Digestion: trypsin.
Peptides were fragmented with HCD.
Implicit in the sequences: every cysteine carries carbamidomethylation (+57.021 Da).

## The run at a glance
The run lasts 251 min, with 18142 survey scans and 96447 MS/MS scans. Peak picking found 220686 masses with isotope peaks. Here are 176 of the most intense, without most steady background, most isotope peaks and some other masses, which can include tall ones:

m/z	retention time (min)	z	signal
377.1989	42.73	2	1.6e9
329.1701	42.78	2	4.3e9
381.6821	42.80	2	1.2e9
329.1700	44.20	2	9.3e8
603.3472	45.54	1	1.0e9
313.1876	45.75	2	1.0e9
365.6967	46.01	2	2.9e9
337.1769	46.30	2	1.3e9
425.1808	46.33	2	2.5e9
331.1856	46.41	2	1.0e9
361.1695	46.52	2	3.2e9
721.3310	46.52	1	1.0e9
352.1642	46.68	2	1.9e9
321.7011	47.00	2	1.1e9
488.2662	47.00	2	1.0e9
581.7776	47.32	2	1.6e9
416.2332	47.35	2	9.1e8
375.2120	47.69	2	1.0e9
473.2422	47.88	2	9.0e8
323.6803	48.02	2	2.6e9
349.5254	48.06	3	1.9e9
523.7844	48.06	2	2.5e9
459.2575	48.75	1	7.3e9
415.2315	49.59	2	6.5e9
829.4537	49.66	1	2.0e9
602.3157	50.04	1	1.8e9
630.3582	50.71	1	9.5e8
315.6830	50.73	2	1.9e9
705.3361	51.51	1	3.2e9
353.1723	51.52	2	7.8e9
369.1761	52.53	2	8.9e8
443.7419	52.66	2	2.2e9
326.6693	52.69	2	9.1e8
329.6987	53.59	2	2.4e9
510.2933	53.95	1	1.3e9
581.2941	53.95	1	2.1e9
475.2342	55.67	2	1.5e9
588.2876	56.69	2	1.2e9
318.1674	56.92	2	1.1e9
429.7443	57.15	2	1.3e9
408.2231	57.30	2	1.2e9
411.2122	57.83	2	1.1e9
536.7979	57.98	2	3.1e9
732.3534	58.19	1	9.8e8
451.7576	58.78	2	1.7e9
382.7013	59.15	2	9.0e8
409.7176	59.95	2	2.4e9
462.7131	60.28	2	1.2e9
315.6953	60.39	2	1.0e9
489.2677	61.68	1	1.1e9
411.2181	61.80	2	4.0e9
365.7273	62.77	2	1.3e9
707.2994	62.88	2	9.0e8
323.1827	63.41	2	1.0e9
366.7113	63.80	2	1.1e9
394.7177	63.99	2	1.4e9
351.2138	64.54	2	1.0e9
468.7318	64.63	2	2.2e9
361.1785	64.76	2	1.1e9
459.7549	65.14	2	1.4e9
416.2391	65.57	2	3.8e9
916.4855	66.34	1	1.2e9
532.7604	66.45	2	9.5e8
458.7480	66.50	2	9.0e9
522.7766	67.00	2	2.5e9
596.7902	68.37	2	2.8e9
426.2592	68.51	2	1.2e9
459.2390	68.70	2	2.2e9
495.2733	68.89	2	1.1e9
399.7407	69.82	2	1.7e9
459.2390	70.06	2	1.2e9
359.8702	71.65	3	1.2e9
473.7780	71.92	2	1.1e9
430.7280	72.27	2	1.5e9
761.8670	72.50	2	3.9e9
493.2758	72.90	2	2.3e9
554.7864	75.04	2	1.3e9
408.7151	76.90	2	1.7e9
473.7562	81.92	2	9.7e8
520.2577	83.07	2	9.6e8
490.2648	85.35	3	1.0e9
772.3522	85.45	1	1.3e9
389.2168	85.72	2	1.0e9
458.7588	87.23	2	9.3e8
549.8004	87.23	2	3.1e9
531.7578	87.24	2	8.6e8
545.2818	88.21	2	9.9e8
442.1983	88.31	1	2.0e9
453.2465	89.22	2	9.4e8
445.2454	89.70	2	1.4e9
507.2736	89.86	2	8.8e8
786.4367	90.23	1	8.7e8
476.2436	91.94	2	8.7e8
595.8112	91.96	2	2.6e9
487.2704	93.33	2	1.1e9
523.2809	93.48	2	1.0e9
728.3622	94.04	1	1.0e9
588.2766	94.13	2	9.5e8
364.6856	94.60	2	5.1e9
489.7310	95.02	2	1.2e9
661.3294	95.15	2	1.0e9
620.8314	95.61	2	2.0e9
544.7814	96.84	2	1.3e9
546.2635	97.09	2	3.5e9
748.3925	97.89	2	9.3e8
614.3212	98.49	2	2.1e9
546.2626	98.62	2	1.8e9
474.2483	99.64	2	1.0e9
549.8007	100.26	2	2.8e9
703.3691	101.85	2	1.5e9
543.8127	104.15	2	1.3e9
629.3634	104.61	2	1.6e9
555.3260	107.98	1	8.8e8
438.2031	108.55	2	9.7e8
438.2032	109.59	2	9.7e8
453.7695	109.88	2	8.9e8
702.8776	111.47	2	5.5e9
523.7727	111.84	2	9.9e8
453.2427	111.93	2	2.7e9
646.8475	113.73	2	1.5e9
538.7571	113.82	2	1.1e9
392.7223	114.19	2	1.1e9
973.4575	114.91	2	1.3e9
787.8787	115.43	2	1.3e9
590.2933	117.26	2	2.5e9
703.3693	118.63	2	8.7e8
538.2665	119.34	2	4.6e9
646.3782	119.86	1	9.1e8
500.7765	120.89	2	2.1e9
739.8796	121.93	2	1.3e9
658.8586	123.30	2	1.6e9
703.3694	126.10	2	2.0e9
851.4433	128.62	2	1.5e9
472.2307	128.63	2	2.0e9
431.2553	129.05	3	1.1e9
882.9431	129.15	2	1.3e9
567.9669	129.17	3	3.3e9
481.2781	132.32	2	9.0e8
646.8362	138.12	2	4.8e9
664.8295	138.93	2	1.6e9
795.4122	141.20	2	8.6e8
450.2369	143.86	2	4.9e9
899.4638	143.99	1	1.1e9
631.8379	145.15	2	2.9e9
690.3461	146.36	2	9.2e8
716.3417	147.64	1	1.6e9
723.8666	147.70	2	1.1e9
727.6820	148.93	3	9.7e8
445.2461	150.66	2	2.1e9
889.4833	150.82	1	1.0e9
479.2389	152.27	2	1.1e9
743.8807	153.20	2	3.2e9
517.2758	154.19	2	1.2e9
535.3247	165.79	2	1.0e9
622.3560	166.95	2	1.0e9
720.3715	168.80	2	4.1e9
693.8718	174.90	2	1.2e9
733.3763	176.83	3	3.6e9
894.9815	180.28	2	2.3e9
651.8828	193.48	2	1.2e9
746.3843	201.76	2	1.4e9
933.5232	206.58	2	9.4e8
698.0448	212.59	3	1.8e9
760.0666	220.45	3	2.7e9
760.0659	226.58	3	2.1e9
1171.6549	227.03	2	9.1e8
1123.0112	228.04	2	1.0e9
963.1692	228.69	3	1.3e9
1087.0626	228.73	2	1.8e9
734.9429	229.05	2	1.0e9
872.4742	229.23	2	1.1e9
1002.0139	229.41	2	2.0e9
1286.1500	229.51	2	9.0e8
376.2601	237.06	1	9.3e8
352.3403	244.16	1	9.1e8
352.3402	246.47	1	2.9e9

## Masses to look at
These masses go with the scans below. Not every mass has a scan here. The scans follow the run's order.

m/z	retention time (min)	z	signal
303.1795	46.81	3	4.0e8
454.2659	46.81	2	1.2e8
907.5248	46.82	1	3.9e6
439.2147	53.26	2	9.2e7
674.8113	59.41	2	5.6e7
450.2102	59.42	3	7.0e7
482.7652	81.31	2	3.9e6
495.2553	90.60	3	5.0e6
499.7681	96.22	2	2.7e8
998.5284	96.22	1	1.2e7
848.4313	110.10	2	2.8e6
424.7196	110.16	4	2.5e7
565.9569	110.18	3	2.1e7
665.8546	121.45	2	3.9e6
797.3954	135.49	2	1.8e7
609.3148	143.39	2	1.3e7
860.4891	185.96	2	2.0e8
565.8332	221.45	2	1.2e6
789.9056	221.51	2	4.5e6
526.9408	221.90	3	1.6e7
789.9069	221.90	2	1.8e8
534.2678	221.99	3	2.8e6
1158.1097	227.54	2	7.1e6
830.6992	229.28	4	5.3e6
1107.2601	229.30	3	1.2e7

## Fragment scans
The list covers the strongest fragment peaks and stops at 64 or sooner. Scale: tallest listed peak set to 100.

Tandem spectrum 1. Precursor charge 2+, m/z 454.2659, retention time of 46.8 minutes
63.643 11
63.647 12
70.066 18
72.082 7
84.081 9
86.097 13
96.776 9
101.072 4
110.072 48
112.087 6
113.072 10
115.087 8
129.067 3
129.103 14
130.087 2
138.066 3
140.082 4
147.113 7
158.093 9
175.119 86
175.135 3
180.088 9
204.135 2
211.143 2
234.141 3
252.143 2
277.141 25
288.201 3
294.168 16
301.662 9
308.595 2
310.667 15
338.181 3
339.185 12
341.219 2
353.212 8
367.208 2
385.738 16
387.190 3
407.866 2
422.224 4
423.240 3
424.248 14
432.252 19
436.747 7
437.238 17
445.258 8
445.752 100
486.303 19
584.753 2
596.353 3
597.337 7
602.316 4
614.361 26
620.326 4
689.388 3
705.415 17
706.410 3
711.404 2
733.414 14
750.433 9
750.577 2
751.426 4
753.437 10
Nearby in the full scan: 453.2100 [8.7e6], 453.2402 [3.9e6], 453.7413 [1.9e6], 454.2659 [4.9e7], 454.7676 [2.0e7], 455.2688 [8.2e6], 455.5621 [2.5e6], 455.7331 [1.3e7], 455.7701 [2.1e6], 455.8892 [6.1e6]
Call: HRQPTIR
Conf.: secure, 98%
Marked peaks: 175.119 = y1+, 288.201 = y2+, 486.303 = y4+, 614.361 = y5+, 385.738 = y6++, 294.168 = b2+, 422.224 = b3+, 620.326 = b5+, 310.667 = b5++, 733.414 = b6+, 367.208 = b6++, 158.093 = y1-NH3+, 596.353 = y5-H2O+, 597.337 = y5-NH3+, 753.437 = y6-NH3+, 277.141 = b2-NH3+, 602.316 = b5-H2O+, 301.662 = b5-H2O++, 705.415 = a6+, 445.258 = p-H2O++, 445.752 = p-NH3++, 70.066 = immonium P, 86.097 = immonium L/I, 101.072 = immonium Q, 110.072 = immonium H, 112.087 = immonium R-NH3

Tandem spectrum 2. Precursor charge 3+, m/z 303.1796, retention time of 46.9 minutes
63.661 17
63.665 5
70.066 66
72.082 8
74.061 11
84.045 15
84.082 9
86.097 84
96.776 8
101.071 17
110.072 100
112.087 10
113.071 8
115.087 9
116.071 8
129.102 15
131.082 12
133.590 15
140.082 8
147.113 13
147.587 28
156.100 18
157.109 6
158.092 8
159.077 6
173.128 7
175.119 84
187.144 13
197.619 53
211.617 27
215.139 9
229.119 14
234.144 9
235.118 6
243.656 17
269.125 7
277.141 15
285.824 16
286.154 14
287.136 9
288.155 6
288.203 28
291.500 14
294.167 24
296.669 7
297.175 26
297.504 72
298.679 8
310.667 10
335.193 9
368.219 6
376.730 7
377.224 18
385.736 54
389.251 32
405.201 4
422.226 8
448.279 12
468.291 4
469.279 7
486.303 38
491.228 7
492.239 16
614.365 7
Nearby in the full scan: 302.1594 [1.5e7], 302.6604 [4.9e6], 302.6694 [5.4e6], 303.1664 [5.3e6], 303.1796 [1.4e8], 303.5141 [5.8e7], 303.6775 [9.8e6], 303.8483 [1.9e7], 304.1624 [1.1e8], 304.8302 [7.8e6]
The same neutral mass as scan 1, at another charge and at about the same time. Shared peaks include that scan's b2+, b3+, b5++, y1+, y2+, y4+, y5+ and y6++.
Call: HRQPTIR
Conf.: secure, 99%
Marked peaks: 175.119 = y1+, 288.203 = y2+, 389.251 = y3+, 486.303 = y4+, 243.656 = y4++, 614.365 = y5+, 385.736 = y6++, 294.167 = b2+, 147.587 = b2++, 422.226 = b3+, 211.617 = b3++, 310.667 = b5++, 157.109 = y1-H2O+, 158.092 = y1-NH3+, 468.291 = y4-H2O+, 469.279 = y4-NH3+, 298.679 = y5-H2O++, 376.730 = y6-H2O++, 377.224 = y6-NH3++, 277.141 = b2-NH3+, 405.201 = b3-NH3+, 297.175 = p-H2O+++, 297.504 = p-NH3+++, 187.144 = int(TI-CO), 215.139 = int(TI), 70.066 = immonium P, 74.061 = immonium T, 84.045 = immonium Q-NH3, 86.097 = immonium L/I, 101.071 = immonium Q, 110.072 = immonium H, 112.087 = immonium R-NH3

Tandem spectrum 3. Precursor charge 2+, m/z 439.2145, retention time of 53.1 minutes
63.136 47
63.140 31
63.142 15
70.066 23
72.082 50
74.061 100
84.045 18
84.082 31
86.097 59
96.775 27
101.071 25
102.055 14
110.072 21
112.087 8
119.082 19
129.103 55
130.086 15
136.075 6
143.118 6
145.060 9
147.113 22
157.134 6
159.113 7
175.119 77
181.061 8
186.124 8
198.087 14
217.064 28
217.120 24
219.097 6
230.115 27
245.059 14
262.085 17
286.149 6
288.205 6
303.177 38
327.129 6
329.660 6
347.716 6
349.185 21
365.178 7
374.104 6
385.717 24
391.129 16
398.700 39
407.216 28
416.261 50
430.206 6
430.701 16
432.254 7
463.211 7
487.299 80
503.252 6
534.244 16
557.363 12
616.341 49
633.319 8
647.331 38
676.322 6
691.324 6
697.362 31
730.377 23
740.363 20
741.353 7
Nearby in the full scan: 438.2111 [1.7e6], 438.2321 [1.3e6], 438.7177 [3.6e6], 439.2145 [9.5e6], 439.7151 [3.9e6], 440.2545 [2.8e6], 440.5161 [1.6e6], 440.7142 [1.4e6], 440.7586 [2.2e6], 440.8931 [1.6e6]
Call: M[Oxidation]NEALQR
Conf.: secure, 99%
Marked peaks: 175.119 = y1+, 303.177 = y2+, 416.261 = y3+, 487.299 = y4+, 616.341 = y5+, 730.377 = y6+, 262.085 = b2+, 391.129 = b3+, 286.149 = y2-NH3+, 198.087 = b2-CH4SO+, 245.059 = b2-NH3+, 327.129 = b3-CH4SO+, 374.104 = b3-NH3+, 407.216 = p-CH4SO++, 430.206 = p-H2O++, 430.701 = p-NH3++, 84.045 = immonium E-H2O, 86.097 = immonium L/I, 101.071 = immonium Q, 102.055 = immonium E, 112.087 = immonium R-NH3

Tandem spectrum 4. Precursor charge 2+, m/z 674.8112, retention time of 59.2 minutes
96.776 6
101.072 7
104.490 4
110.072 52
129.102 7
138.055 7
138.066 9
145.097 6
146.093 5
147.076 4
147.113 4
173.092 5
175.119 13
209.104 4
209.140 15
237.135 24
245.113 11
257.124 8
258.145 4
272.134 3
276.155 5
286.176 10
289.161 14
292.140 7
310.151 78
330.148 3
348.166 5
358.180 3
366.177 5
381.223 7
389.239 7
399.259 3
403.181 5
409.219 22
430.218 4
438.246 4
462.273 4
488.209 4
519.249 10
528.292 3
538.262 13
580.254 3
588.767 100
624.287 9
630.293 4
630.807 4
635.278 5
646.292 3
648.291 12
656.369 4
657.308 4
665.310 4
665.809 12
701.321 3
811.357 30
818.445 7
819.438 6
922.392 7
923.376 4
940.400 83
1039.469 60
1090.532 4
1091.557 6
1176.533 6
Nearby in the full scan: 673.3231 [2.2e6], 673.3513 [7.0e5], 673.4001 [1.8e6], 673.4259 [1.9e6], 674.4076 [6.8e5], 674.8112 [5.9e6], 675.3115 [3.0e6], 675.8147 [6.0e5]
Call: TAHVEYETENR
Conf.: secure, 99%
Marked peaks: 175.119 = y1+, 289.161 = y2+, 519.249 = y4+, 648.291 = y5+, 811.357 = y6+, 940.400 = y7+, 1039.469 = y8+, 1176.533 = y9+, 588.767 = y9++, 624.287 = y10++, 173.092 = b2+, 310.151 = b3+, 409.219 = b4+, 538.262 = b5+, 701.321 = b6+, 272.134 = y2-NH3+, 922.392 = y7-H2O+, 923.376 = y7-NH3+, 580.254 = y9-NH3++, 292.140 = b3-H2O+, 145.097 = a2+, 381.223 = a4+, 665.809 = p-H2O++, 209.104 = int(AH), 209.140 = int(HV-CO), 237.135 = int(HV), 348.166 = int(HVE-H2O), 366.177 = int(HVE), 110.072 = immonium H

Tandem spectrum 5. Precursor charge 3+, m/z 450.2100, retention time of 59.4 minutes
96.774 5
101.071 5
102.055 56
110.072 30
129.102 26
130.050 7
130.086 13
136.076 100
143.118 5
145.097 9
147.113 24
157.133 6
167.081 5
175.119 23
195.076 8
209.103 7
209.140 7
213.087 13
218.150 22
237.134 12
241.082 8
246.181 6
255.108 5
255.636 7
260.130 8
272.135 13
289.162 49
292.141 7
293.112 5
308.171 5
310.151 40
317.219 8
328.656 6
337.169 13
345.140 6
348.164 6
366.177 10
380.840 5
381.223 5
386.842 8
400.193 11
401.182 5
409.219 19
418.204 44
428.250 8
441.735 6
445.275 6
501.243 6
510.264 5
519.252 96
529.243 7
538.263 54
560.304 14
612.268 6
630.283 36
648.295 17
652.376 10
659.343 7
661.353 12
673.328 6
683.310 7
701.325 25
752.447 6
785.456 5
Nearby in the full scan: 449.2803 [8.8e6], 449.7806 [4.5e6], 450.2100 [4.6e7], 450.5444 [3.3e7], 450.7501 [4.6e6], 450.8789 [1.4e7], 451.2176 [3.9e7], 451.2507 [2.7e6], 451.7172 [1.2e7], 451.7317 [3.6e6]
Same neutral mass as scan 4, at another charge and at about the same time. Shared peaks include that scan's b3+, b4+, b5+, b6+, y1+, y2+, y4+ and y5+.
Call: TAHVEYETENR
Conf.: secure, 99%
Marked peaks: 175.119 = y1+, 289.162 = y2+, 418.204 = y3+, 519.252 = y4+, 260.130 = y4++, 648.295 = y5+, 310.151 = b3+, 409.219 = b4+, 538.263 = b5+, 701.325 = b6+, 272.135 = y2-NH3+, 400.193 = y3-H2O+, 401.182 = y3-NH3+, 501.243 = y4-H2O+, 630.283 = y5-H2O+, 292.141 = b3-H2O+, 683.310 = b6-H2O+, 145.097 = a2+, 381.223 = a4+, 510.264 = a5+, 673.328 = a6+, 209.103 = int(AH), 209.140 = int(HV-CO), 237.134 = int(HV), 293.112 = int(EY), 308.171 = int(AHV), 345.140 = int(TEN), 348.164 = int(HVE-H2O), 366.177 = int(HVE), 529.243 = int(HVEY), 102.055 = immonium E, 110.072 = immonium H, 136.076 = immonium Y

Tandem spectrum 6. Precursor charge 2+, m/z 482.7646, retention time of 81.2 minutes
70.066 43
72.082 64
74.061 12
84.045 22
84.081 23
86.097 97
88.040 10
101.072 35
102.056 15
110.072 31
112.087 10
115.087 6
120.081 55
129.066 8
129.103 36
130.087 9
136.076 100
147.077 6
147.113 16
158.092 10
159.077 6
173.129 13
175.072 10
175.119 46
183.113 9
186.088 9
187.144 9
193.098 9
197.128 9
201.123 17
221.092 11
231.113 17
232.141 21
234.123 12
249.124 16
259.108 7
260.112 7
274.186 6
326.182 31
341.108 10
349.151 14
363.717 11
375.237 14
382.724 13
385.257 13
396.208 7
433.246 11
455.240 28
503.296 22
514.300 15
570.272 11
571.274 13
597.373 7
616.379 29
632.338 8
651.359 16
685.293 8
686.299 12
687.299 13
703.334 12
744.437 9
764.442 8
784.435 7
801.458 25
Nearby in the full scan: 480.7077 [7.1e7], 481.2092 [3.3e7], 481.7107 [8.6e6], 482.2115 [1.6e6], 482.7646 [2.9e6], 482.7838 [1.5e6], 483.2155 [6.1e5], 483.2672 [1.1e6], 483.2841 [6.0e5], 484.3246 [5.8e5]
Call: YGQLQTVR
Conf.: secure, 99%
Marked peaks: 175.119 = y1+, 274.186 = y2+, 375.237 = y3+, 503.296 = y4+, 616.379 = y5+, 744.437 = y6+, 801.458 = y7+, 221.092 = b2+, 349.151 = b3+, 158.092 = y1-NH3+, 363.717 = y6-H2O++, 784.435 = y7-NH3+, 193.098 = a2+, 72.082 = immonium V, 74.061 = immonium T, 84.045 = immonium Q-NH3, 86.097 = immonium L/I, 101.072 = immonium Q, 112.087 = immonium R-NH3, 136.076 = immonium Y

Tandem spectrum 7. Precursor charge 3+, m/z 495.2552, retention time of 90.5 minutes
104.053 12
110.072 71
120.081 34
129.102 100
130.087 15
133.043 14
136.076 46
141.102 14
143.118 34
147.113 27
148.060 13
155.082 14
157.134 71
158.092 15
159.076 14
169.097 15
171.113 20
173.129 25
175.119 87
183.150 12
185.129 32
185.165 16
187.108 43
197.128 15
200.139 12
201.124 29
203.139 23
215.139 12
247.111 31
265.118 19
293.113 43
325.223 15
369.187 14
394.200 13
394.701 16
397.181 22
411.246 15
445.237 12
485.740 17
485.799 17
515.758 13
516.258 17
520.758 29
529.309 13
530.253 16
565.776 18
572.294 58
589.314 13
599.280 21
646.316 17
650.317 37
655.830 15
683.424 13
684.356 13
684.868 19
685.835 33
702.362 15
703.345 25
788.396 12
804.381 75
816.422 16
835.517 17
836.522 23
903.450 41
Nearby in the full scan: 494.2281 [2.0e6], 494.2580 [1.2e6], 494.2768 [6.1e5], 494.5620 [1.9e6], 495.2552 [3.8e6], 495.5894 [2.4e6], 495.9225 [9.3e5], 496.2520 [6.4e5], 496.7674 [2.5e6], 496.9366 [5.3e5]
Call: LASTAHVTMPYHR
Conf.: secure, 99%
Marked peaks: 175.119 = y1+, 572.294 = y4+, 804.381 = y6+, 903.450 = y7+, 520.758 = y8++, 650.317 = y11++, 685.835 = y12++, 185.129 = b2+, 158.092 = y1-NH3+, 646.316 = b12-H2O++, 157.134 = a2+, 397.181 = int(STAH), 104.053 = immonium M, 110.072 = immonium H, 136.076 = immonium Y

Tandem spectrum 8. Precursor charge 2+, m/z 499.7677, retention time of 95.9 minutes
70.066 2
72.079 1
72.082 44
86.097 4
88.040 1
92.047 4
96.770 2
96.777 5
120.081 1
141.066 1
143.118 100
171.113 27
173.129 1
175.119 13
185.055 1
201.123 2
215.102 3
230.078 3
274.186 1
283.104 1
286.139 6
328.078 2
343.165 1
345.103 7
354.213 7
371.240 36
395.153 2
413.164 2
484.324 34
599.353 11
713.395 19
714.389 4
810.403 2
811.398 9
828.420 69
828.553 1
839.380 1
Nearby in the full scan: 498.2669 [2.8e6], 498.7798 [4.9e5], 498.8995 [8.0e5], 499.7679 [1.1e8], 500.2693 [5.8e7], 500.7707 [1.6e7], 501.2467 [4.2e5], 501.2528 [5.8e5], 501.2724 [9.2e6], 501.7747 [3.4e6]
Call: AVDNDLPVR
Conf.: secure, 99%
Marked peaks: 175.119 = y1+, 274.186 = y2+, 371.240 = y3+, 484.324 = y4+, 599.353 = y5+, 713.395 = y6+, 828.420 = y7+, 171.113 = b2+, 286.139 = b3+, 354.213 = y3-NH3+, 810.403 = y7-H2O+, 811.398 = y7-NH3+, 143.118 = a2+, 215.102 = int(VD), 230.078 = int(DN), 345.103 = int(DND), 70.066 = immonium P, 72.082 = immonium V, 86.097 = immonium L/I, 88.040 = immonium D

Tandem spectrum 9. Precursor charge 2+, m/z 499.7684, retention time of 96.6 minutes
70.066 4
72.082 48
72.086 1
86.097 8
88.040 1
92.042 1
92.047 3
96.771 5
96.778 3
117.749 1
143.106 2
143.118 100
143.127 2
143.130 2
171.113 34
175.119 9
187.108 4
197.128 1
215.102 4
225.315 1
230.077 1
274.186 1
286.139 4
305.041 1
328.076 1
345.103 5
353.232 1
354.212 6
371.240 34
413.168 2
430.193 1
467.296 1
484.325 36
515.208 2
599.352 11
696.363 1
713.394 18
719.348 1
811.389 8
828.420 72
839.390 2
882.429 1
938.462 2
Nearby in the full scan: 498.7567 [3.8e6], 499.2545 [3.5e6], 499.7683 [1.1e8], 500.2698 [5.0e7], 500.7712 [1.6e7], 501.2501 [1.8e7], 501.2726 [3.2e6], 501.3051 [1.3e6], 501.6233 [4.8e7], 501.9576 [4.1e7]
The same precursor as scan 8. The peaks in common include scan 8's b3+, y1+, y2+, y3+, y4+, y5+, y6+ and y7+.
Call: AVDNDLPVR
Conf.: secure, 99%
Marked peaks: 175.119 = y1+, 274.186 = y2+, 371.240 = y3+, 484.325 = y4+, 599.352 = y5+, 713.394 = y6+, 828.420 = y7+, 171.113 = b2+, 286.139 = b3+, 515.208 = b5+, 353.232 = y3-H2O+, 354.212 = y3-NH3+, 467.296 = y4-NH3+, 696.363 = y6-NH3+, 811.389 = y7-NH3+, 143.118 = a2+, 187.108 = int(VD-CO), 197.128 = int(PV), 215.102 = int(VD), 230.077 = int(DN), 345.103 = int(DND), 70.066 = immonium P, 72.082 = immonium V, 86.097 = immonium L/I, 88.040 = immonium D

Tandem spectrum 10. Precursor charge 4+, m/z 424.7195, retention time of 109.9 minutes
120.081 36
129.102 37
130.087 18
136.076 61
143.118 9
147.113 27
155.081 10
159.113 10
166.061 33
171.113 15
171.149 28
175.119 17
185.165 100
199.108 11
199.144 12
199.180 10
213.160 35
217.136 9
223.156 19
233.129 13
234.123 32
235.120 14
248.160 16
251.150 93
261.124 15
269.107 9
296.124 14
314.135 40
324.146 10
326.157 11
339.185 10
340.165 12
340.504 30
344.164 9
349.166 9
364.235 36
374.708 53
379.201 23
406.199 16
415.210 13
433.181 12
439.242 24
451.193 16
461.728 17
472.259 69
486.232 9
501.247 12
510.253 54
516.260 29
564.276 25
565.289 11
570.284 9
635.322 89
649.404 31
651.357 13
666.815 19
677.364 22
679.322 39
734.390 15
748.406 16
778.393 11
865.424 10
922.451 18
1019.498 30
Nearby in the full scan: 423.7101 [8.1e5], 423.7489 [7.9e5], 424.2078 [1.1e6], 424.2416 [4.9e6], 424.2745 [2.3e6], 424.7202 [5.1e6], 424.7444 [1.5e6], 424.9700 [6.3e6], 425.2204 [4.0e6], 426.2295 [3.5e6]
Call: ILHPTDPGSVYHMTK
Conf.: probable, 95%
Marked peaks: 147.113 = y1+, 248.160 = y2+, 379.201 = y3+, 516.260 = y4+, 679.322 = y5+, 340.165 = y5++, 778.393 = y6+, 865.424 = y7+, 922.451 = y8+, 461.728 = y8++, 1019.498 = y9+, 510.253 = y9++, 340.504 = y9+++, 666.815 = y12++, 364.235 = b3+, 677.364 = b6+, 339.185 = b6++, 129.102 = y1-H2O+, 130.087 = y1-NH3+, 501.247 = y9-H2O++, 199.180 = a2+, 296.124 = int(PTD-H2O), 314.135 = int(PTD), 451.193 = int(HPTD), 136.076 = immonium Y

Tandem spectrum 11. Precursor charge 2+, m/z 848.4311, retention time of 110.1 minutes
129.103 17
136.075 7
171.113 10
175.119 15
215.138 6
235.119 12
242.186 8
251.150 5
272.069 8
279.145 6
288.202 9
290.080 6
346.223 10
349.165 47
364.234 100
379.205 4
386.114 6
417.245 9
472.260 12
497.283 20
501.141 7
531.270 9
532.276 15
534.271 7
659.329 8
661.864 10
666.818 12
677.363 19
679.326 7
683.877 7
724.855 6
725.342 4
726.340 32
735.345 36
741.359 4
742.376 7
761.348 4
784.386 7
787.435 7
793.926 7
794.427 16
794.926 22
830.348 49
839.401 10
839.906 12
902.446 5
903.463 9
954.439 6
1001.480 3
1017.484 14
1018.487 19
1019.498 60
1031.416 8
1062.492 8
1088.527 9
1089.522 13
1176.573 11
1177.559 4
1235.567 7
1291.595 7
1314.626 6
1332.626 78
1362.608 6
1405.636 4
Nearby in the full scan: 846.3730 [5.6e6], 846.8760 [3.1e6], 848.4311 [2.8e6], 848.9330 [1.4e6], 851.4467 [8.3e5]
Same neutral mass as scan 10, in a different charge state and at about the same time. Shared peaks include scan 10's b3+, b6+, y3+, y5+, y9+ and y12++.
Call: ILHPTDPGSVYHMTK
Conf.: secure, 99%
Marked peaks: 379.205 = y3+, 679.326 = y5+, 1019.498 = y9+, 1235.567 = y11+, 1332.626 = y12+, 666.818 = y12++, 735.345 = y13++, 364.234 = b3+, 677.363 = b6+, 659.329 = b12++, 724.855 = b13++, 129.103 = y1-H2O+, 1001.480 = y9-H2O+, 1314.626 = y12-H2O+, 726.340 = y13-H2O++, 346.223 = b3-H2O+, 839.906 = p-NH3++, 235.119 = int(HP), 251.150 = int(LH), 136.075 = immonium Y

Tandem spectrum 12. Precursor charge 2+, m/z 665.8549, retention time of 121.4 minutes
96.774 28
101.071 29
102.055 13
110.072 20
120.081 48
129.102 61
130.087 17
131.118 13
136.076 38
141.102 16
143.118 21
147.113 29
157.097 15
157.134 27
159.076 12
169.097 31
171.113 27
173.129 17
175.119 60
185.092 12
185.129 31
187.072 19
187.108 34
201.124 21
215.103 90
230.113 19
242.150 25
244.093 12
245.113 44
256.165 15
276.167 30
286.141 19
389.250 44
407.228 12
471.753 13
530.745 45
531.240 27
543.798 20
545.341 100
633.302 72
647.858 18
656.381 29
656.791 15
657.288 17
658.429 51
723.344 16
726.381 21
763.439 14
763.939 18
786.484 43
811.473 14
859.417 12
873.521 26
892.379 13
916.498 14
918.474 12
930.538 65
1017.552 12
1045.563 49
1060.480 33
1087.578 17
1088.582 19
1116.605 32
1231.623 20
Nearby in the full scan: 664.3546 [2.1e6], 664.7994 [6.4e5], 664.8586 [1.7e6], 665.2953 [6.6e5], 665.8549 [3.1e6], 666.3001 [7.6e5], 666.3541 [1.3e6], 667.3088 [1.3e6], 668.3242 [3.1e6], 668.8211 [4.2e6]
Call: VDADGSQLGVITR
Conf.: secure, 99%
Marked peaks: 175.119 = y1+, 276.167 = y2+, 389.250 = y3+, 545.341 = y5+, 658.429 = y6+, 786.484 = y7+, 873.521 = y8+, 930.538 = y9+, 1045.563 = y10+, 1116.605 = y11+, 1231.623 = y12+, 215.103 = b2+, 286.141 = b3+, 187.108 = a2+, 244.093 = int(ADG), 101.071 = immonium Q

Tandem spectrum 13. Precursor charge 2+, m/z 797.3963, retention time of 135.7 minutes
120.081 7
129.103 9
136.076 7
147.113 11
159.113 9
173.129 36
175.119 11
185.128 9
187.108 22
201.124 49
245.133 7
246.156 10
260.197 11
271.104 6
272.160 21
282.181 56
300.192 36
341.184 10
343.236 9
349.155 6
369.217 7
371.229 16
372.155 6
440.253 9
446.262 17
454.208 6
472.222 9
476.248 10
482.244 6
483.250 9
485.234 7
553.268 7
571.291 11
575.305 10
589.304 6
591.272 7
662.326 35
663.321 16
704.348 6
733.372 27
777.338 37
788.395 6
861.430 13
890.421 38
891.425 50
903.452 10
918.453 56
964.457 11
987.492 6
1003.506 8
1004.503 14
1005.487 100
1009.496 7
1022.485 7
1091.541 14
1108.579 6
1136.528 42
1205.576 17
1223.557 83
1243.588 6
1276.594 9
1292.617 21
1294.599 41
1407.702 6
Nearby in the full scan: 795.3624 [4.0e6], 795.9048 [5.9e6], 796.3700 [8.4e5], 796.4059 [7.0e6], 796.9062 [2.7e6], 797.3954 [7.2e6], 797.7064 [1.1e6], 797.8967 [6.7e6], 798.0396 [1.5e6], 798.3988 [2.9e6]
Call: VSLASMSGQASEGELK
Conf.: secure, 99%
Marked peaks: 147.113 = y1+, 260.197 = y2+, 446.262 = y4+, 575.305 = y5+, 733.372 = y7+, 918.453 = y9+, 1005.487 = y10+, 1136.528 = y11+, 1223.557 = y12+, 1294.599 = y13+, 704.348 = y14++, 187.108 = b2+, 300.192 = b3+, 371.229 = b4+, 589.304 = b6+, 129.103 = y1-H2O+, 1276.594 = y13-H2O+, 282.181 = b3-H2O+, 440.253 = b5-H2O+, 571.291 = b6-H2O+, 159.113 = a2+, 343.236 = a4+, 788.395 = p-H2O++, 173.129 = int(SL-CO), 185.128 = int(LA), 201.124 = int(SL), 272.160 = int(SLA)

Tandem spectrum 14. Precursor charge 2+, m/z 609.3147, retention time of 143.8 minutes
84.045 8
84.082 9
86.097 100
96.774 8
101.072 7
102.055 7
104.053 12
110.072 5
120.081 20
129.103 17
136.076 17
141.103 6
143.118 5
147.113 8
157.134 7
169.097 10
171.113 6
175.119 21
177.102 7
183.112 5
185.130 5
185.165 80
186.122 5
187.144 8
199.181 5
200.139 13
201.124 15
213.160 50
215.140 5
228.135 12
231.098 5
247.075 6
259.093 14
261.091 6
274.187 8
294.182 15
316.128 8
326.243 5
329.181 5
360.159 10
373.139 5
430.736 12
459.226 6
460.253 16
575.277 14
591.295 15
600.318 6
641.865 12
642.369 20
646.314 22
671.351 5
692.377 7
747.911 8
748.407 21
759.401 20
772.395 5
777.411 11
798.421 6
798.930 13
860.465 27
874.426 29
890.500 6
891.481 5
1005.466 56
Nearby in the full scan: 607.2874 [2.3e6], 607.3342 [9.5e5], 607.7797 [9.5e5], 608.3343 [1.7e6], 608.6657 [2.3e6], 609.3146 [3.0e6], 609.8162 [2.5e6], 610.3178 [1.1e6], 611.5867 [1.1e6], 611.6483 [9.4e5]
Call: VIMDLADGEVR
Conf.: secure, 99%
Marked peaks: 175.119 = y1+, 274.187 = y2+, 460.253 = y4+, 575.277 = y5+, 646.314 = y6+, 759.401 = y7+, 874.426 = y8+, 1005.466 = y9+, 213.160 = b2+, 459.226 = b4+, 185.165 = a2+, 157.134 = int(LA-CO), 185.130 = int(LA), 247.075 = int(MD), 360.159 = int(IMD), 84.045 = immonium E-H2O, 86.097 = immonium L/I, 102.055 = immonium E, 104.053 = immonium M

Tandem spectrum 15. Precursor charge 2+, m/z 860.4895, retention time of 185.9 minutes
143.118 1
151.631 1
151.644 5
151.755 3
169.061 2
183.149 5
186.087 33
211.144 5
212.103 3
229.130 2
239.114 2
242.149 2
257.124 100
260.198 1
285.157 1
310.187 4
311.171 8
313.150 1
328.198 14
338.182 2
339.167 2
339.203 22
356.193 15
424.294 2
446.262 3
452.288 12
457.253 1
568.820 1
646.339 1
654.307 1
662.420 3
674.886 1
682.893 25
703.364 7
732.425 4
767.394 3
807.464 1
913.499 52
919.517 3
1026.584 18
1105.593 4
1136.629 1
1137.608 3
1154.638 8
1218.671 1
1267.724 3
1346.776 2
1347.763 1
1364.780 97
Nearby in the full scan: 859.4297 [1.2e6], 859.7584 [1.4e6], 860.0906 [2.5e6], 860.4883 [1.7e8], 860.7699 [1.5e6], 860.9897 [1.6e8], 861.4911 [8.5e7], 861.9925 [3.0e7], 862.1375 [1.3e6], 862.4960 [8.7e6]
Call: unassigned

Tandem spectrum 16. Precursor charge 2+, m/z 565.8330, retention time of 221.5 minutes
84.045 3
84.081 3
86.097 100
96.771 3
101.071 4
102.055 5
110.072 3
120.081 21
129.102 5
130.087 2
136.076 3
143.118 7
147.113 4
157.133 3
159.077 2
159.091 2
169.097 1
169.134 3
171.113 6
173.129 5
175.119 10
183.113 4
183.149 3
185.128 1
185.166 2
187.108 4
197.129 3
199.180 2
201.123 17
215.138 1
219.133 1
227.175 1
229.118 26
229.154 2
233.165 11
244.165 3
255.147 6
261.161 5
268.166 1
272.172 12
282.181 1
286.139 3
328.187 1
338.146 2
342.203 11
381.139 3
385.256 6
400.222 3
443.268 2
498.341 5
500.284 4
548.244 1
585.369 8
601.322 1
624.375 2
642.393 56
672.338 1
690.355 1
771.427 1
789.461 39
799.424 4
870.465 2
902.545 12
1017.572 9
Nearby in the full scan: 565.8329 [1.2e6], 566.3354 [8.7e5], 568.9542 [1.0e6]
Call: LDLFGSLLPR
Conf.: secure, 99%
Marked peaks: 175.119 = y1+, 272.172 = y2+, 385.256 = y3+, 498.341 = y4+, 585.369 = y5+, 642.393 = y6+, 789.461 = y7+, 902.545 = y8+, 1017.572 = y9+, 229.118 = b2+, 342.203 = b3+, 255.147 = y2-NH3+, 500.284 = y9-H2O++, 201.123 = a2+, 199.180 = int(LL-CO), 227.175 = int(LL), 233.165 = int(LF-CO), 261.161 = int(LF), 86.097 = immonium L/I, 120.081 = immonium F

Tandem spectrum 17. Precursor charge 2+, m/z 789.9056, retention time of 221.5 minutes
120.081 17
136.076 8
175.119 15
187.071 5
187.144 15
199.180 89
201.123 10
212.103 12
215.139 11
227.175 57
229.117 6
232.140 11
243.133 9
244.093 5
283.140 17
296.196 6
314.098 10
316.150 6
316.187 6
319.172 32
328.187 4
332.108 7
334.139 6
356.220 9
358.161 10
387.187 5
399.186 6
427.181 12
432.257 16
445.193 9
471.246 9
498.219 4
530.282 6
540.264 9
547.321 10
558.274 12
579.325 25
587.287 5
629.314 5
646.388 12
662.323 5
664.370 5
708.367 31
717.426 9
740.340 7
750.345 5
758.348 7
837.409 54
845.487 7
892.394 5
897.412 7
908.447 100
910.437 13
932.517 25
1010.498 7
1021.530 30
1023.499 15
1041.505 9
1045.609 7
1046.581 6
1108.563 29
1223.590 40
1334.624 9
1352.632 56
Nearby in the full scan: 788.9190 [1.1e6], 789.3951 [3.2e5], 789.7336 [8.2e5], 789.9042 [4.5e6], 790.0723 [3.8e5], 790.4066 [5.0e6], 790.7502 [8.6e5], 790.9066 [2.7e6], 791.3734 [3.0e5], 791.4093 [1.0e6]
Call: LLEDSLAEEFLSGR
Conf.: secure, 99%
Marked peaks: 175.119 = y1+, 232.140 = y2+, 319.172 = y3+, 432.257 = y4+, 579.325 = y5+, 708.367 = y6+, 837.409 = y7+, 908.447 = y8+, 1021.530 = y9+, 1108.563 = y10+, 1223.590 = y11+, 1352.632 = y12+, 227.175 = b2+, 356.220 = b3+, 471.246 = b4+, 558.274 = b5+, 1334.624 = y12-H2O+, 540.264 = b5-H2O+, 199.180 = a2+, 530.282 = a5+, 201.123 = int(SL), 215.139 = int(LE-CO), 243.133 = int(LE), 314.098 = int(EDS-H2O), 316.150 = int(DSL), 332.108 = int(EDS), 358.161 = int(LED), 387.187 = int(DSLA), 445.193 = int(LEDS), 120.081 = immonium F

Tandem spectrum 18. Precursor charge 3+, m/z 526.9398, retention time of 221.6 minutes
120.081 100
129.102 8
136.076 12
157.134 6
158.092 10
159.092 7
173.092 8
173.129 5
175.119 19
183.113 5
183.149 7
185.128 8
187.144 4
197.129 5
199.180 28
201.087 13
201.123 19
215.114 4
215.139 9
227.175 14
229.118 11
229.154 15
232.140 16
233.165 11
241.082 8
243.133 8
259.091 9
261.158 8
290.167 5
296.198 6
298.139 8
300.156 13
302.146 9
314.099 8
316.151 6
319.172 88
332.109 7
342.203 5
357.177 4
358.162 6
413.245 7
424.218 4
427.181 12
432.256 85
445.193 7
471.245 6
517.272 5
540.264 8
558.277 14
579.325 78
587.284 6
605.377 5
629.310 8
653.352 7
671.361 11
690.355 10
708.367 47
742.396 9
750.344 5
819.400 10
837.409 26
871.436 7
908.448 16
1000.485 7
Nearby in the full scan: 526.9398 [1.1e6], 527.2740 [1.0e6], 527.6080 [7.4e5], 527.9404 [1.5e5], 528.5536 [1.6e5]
The same neutral mass as scan 17, in a different charge state and at about the same time. Shared peaks include scan 17's y1+, y2+, y3+, y4+, y5+, y6+, y7+ and y8+.
Call: LLEDSLAEEFLSGR
Conf.: secure, 99%
Marked peaks: 175.119 = y1+, 232.140 = y2+, 319.172 = y3+, 432.256 = y4+, 579.325 = y5+, 290.167 = y5++, 708.367 = y6+, 837.409 = y7+, 908.448 = y8+, 227.175 = b2+, 471.245 = b4+, 558.277 = b5+, 671.361 = b6+, 742.396 = b7+, 871.436 = b8+, 1000.485 = b9+, 158.092 = y1-NH3+, 215.114 = y2-NH3+, 302.146 = y3-NH3+, 690.355 = y6-H2O+, 819.400 = y7-H2O+, 540.264 = b5-H2O+, 653.352 = b6-H2O+, 199.180 = a2+, 157.134 = int(LA-CO), 173.092 = int(AE-CO), 173.129 = int(SL-CO), 183.113 = int(SL-H2O), 185.128 = int(LA), 201.087 = int(AE), 201.123 = int(SL), 215.139 = int(LE-CO), 233.165 = int(FL-CO), 241.082 = int(EE-H2O), 243.133 = int(LE), 259.091 = int(EE), 261.158 = int(FL), 298.139 = int(DSL-H2O), 314.099 = int(EDS-H2O), 316.151 = int(DSL), 332.109 = int(EDS), 358.162 = int(LED), 445.193 = int(LEDS), 120.081 = immonium F

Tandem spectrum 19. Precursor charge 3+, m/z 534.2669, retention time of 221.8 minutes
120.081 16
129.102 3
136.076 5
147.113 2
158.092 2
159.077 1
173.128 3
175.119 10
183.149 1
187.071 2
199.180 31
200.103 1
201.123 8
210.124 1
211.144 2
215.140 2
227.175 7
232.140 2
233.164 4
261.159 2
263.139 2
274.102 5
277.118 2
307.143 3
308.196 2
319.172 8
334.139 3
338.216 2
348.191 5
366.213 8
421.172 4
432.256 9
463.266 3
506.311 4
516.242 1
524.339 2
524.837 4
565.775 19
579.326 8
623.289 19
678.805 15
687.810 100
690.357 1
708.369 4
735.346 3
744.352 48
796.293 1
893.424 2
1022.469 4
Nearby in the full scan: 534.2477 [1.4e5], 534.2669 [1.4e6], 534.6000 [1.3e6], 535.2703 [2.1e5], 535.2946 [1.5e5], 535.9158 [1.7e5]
Relative to scan 18, the neutral mass is about 21.98 Da heavier. The peaks in common include scan 18's b2+, y1+, y2+, y3+, y4+, y5+ and y6+. Shifted by that mass: that scan's b8+ to 893.424, b9+ to 1022.469.
Call: LLEDSLAEEFLSGR and a sodium ion in place of a proton (+21.982 Da), position not fixed by the fragments
Conf.: probable, 90%
Marked peaks: 175.119 = y1+, 232.140 = y2+, 319.172 = y3+, 432.256 = y4+, 579.326 = y5+, 708.369 = y6+, 565.775 = y10++, 623.289 = y11++, 687.810 = y12++, 744.352 = y13++, 227.175 = b2+, 893.424 = b8+, 1022.469 = b9+, 158.092 = y1-NH3+, 690.357 = y6-H2O+, 678.805 = y12-H2O++, 735.346 = y13-H2O++, 199.180 = a2+, 173.128 = int(SL-CO), 201.123 = int(SL), 233.164 = int(FL-CO), 261.159 = int(FL), 277.118 = int(EF), 348.191 = int(FLS), 120.081 = immonium F

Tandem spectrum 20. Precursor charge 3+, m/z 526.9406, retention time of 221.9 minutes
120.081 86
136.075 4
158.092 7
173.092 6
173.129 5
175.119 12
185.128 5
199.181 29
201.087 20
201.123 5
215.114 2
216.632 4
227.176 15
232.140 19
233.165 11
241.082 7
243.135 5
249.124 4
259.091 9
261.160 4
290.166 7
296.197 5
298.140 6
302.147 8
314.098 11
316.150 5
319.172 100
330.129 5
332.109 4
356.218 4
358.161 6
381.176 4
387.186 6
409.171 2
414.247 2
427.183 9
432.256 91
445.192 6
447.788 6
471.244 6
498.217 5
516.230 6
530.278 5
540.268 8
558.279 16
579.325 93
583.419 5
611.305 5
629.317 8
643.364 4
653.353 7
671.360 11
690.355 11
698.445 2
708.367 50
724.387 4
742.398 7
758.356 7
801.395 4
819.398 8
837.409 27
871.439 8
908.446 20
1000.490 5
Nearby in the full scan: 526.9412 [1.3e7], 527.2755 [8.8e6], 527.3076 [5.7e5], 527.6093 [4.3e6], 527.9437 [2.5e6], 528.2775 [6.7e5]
Same precursor as scan 18 and at about the same time. The peaks in common include that scan's y2+, y3+, y4+, y5+, y5++, y6+, y7+ and y8+.
Call: LLEDSLAEEFLSGR
Conf.: secure, 99%
Marked peaks: 175.119 = y1+, 232.140 = y2+, 319.172 = y3+, 432.256 = y4+, 216.632 = y4++, 579.325 = y5+, 290.166 = y5++, 708.367 = y6+, 837.409 = y7+, 908.446 = y8+, 227.176 = b2+, 356.218 = b3+, 471.244 = b4+, 558.279 = b5+, 671.360 = b6+, 742.398 = b7+, 871.439 = b8+, 1000.490 = b9+, 158.092 = y1-NH3+, 215.114 = y2-NH3+, 302.147 = y3-NH3+, 414.247 = y4-H2O+, 690.355 = y6-H2O+, 819.398 = y7-H2O+, 540.268 = b5-H2O+, 653.353 = b6-H2O+, 724.387 = b7-H2O+, 199.181 = a2+, 530.278 = a5+, 643.364 = a6+, 173.092 = int(AE-CO), 173.129 = int(SL-CO), 185.128 = int(LA), 201.087 = int(AE), 201.123 = int(SL), 233.165 = int(FL-CO), 241.082 = int(EE-H2O), 243.135 = int(LE), 259.091 = int(EE), 261.160 = int(FL), 298.140 = int(DSL-H2O), 314.098 = int(EDS-H2O), 316.150 = int(DSL), 330.129 = int(AEE), 332.109 = int(EDS), 358.161 = int(LED), 387.186 = int(DSLA), 445.192 = int(LEDS), 120.081 = immonium F

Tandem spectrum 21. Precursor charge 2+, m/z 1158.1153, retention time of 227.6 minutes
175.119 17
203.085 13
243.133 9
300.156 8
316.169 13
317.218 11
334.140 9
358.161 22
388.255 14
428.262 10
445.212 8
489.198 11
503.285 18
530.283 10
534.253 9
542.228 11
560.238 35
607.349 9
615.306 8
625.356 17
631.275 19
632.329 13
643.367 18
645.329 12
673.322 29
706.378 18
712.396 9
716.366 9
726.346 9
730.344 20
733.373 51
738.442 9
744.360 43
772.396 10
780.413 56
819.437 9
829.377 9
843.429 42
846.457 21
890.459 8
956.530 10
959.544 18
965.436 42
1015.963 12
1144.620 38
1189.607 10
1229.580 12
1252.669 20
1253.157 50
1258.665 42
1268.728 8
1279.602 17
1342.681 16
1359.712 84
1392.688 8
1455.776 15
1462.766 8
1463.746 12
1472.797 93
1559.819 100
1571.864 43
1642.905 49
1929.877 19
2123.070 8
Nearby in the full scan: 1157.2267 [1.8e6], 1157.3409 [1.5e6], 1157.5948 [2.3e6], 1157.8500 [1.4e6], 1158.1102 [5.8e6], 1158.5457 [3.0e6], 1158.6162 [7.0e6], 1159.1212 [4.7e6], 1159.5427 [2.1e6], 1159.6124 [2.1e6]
Call: AMLEDIAVLTNGQLITEDAGLK
Conf.: secure, 99%
Marked peaks: 317.218 = y3+, 388.255 = y4+, 503.285 = y5+, 632.329 = y6+, 733.373 = y7+, 846.457 = y8+, 959.544 = y9+, 1144.620 = y11+, 1258.665 = y12+, 1359.712 = y13+, 1472.797 = y14+, 1571.864 = y15+, 1642.905 = y16+, 203.085 = b2+, 316.169 = b3+, 445.212 = b4+, 560.238 = b5+, 673.322 = b6+, 744.360 = b7+, 843.429 = b8+, 1342.681 = y13-NH3+, 1455.776 = y14-NH3+, 542.228 = b5-H2O+, 726.346 = b7-H2O+, 645.329 = a6+, 716.366 = a7+, 243.133 = int(LE), 300.156 = int(DIA), 358.161 = int(LED), 489.198 = int(MLED)

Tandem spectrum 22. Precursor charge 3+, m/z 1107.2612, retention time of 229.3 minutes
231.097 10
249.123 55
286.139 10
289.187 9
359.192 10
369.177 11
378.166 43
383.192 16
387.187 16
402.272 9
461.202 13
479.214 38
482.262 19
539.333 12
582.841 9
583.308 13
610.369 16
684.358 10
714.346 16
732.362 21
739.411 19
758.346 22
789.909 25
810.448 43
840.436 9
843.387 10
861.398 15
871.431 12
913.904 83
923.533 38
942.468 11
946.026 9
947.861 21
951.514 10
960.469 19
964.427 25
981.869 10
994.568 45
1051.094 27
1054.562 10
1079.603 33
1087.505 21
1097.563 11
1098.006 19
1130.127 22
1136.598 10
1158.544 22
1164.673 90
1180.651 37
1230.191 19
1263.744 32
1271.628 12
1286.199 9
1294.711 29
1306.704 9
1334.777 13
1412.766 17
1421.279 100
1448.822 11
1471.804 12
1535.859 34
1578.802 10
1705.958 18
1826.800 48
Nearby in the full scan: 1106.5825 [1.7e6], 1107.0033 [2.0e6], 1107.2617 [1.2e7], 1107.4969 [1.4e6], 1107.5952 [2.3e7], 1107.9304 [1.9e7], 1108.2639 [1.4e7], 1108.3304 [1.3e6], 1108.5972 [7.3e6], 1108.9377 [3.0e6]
Call: TFETPGVEVTTGPLGQGISNAVGLAIAEAHLAAK
Conf.: secure, 99%
Marked peaks: 289.187 = y3+, 402.272 = y4+, 539.333 = y5+, 610.369 = y6+, 739.411 = y7+, 810.448 = y8+, 923.533 = y9+, 994.568 = y10+, 1164.673 = y12+, 582.841 = y12++, 1263.744 = y13+, 1334.777 = y14+, 1448.822 = y15+, 1535.859 = y16+, 1705.958 = y18+, 946.026 = y20++, 1051.094 = y22++, 1079.603 = y23++, 1130.127 = y24++, 1180.651 = y25++, 1230.191 = y26++, 1294.711 = y27++, 1421.279 = y30++, 1471.804 = y31++, 249.123 = b2+, 378.166 = b3+, 479.214 = b4+, 732.362 = b7+, 861.398 = b8+, 960.469 = b9+, 1286.199 = y27-NH3++, 1412.766 = y30-NH3++, 461.202 = b4-H2O+, 714.346 = b7-H2O+, 843.387 = b8-H2O+, 1578.802 = b33-NH3++, 231.097 = int(ET), 286.139 = int(GVE), 359.192 = int(VTTG), 383.192 = int(PGVE), 482.262 = int(PGVEV), 583.308 = int(PGVEVT)

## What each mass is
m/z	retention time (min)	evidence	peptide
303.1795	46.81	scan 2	HRQPTIR
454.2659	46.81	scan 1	HRQPTIR
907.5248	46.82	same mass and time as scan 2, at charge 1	HRQPTIR
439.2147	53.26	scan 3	M[Oxidation]NEALQR
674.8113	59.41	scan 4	TAHVEYETENR
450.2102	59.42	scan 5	TAHVEYETENR
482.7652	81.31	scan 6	YGQLQTVR
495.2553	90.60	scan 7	LASTAHVTMPYHR
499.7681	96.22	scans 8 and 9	AVDNDLPVR
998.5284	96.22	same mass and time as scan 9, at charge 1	AVDNDLPVR
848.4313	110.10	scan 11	ILHPTDPGSVYHMTK
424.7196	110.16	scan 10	ILHPTDPGSVYHMTK
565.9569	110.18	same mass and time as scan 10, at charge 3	ILHPTDPGSVYHMTK
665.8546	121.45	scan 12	VDADGSQLGVITR
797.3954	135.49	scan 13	VSLASMSGQASEGELK
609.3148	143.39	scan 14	VIMDLADGEVR
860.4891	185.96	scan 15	unknown
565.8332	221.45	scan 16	LDLFGSLLPR
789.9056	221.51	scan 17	LLEDSLAEEFLSGR
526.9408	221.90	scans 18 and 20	LLEDSLAEEFLSGR
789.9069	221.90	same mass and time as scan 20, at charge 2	LLEDSLAEEFLSGR
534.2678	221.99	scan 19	LLEDSLAEEFLSGR + a sodium ion in place of a proton (+21.982 Da) (site open)
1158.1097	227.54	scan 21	AMLEDIAVLTNGQLITEDAGLK
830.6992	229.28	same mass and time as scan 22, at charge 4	TFETPGVEVTTGPLGQGISNAVGLAIAEAHLAAK
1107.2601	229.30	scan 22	TFETPGVEVTTGPLGQGISNAVGLAIAEAHLAAK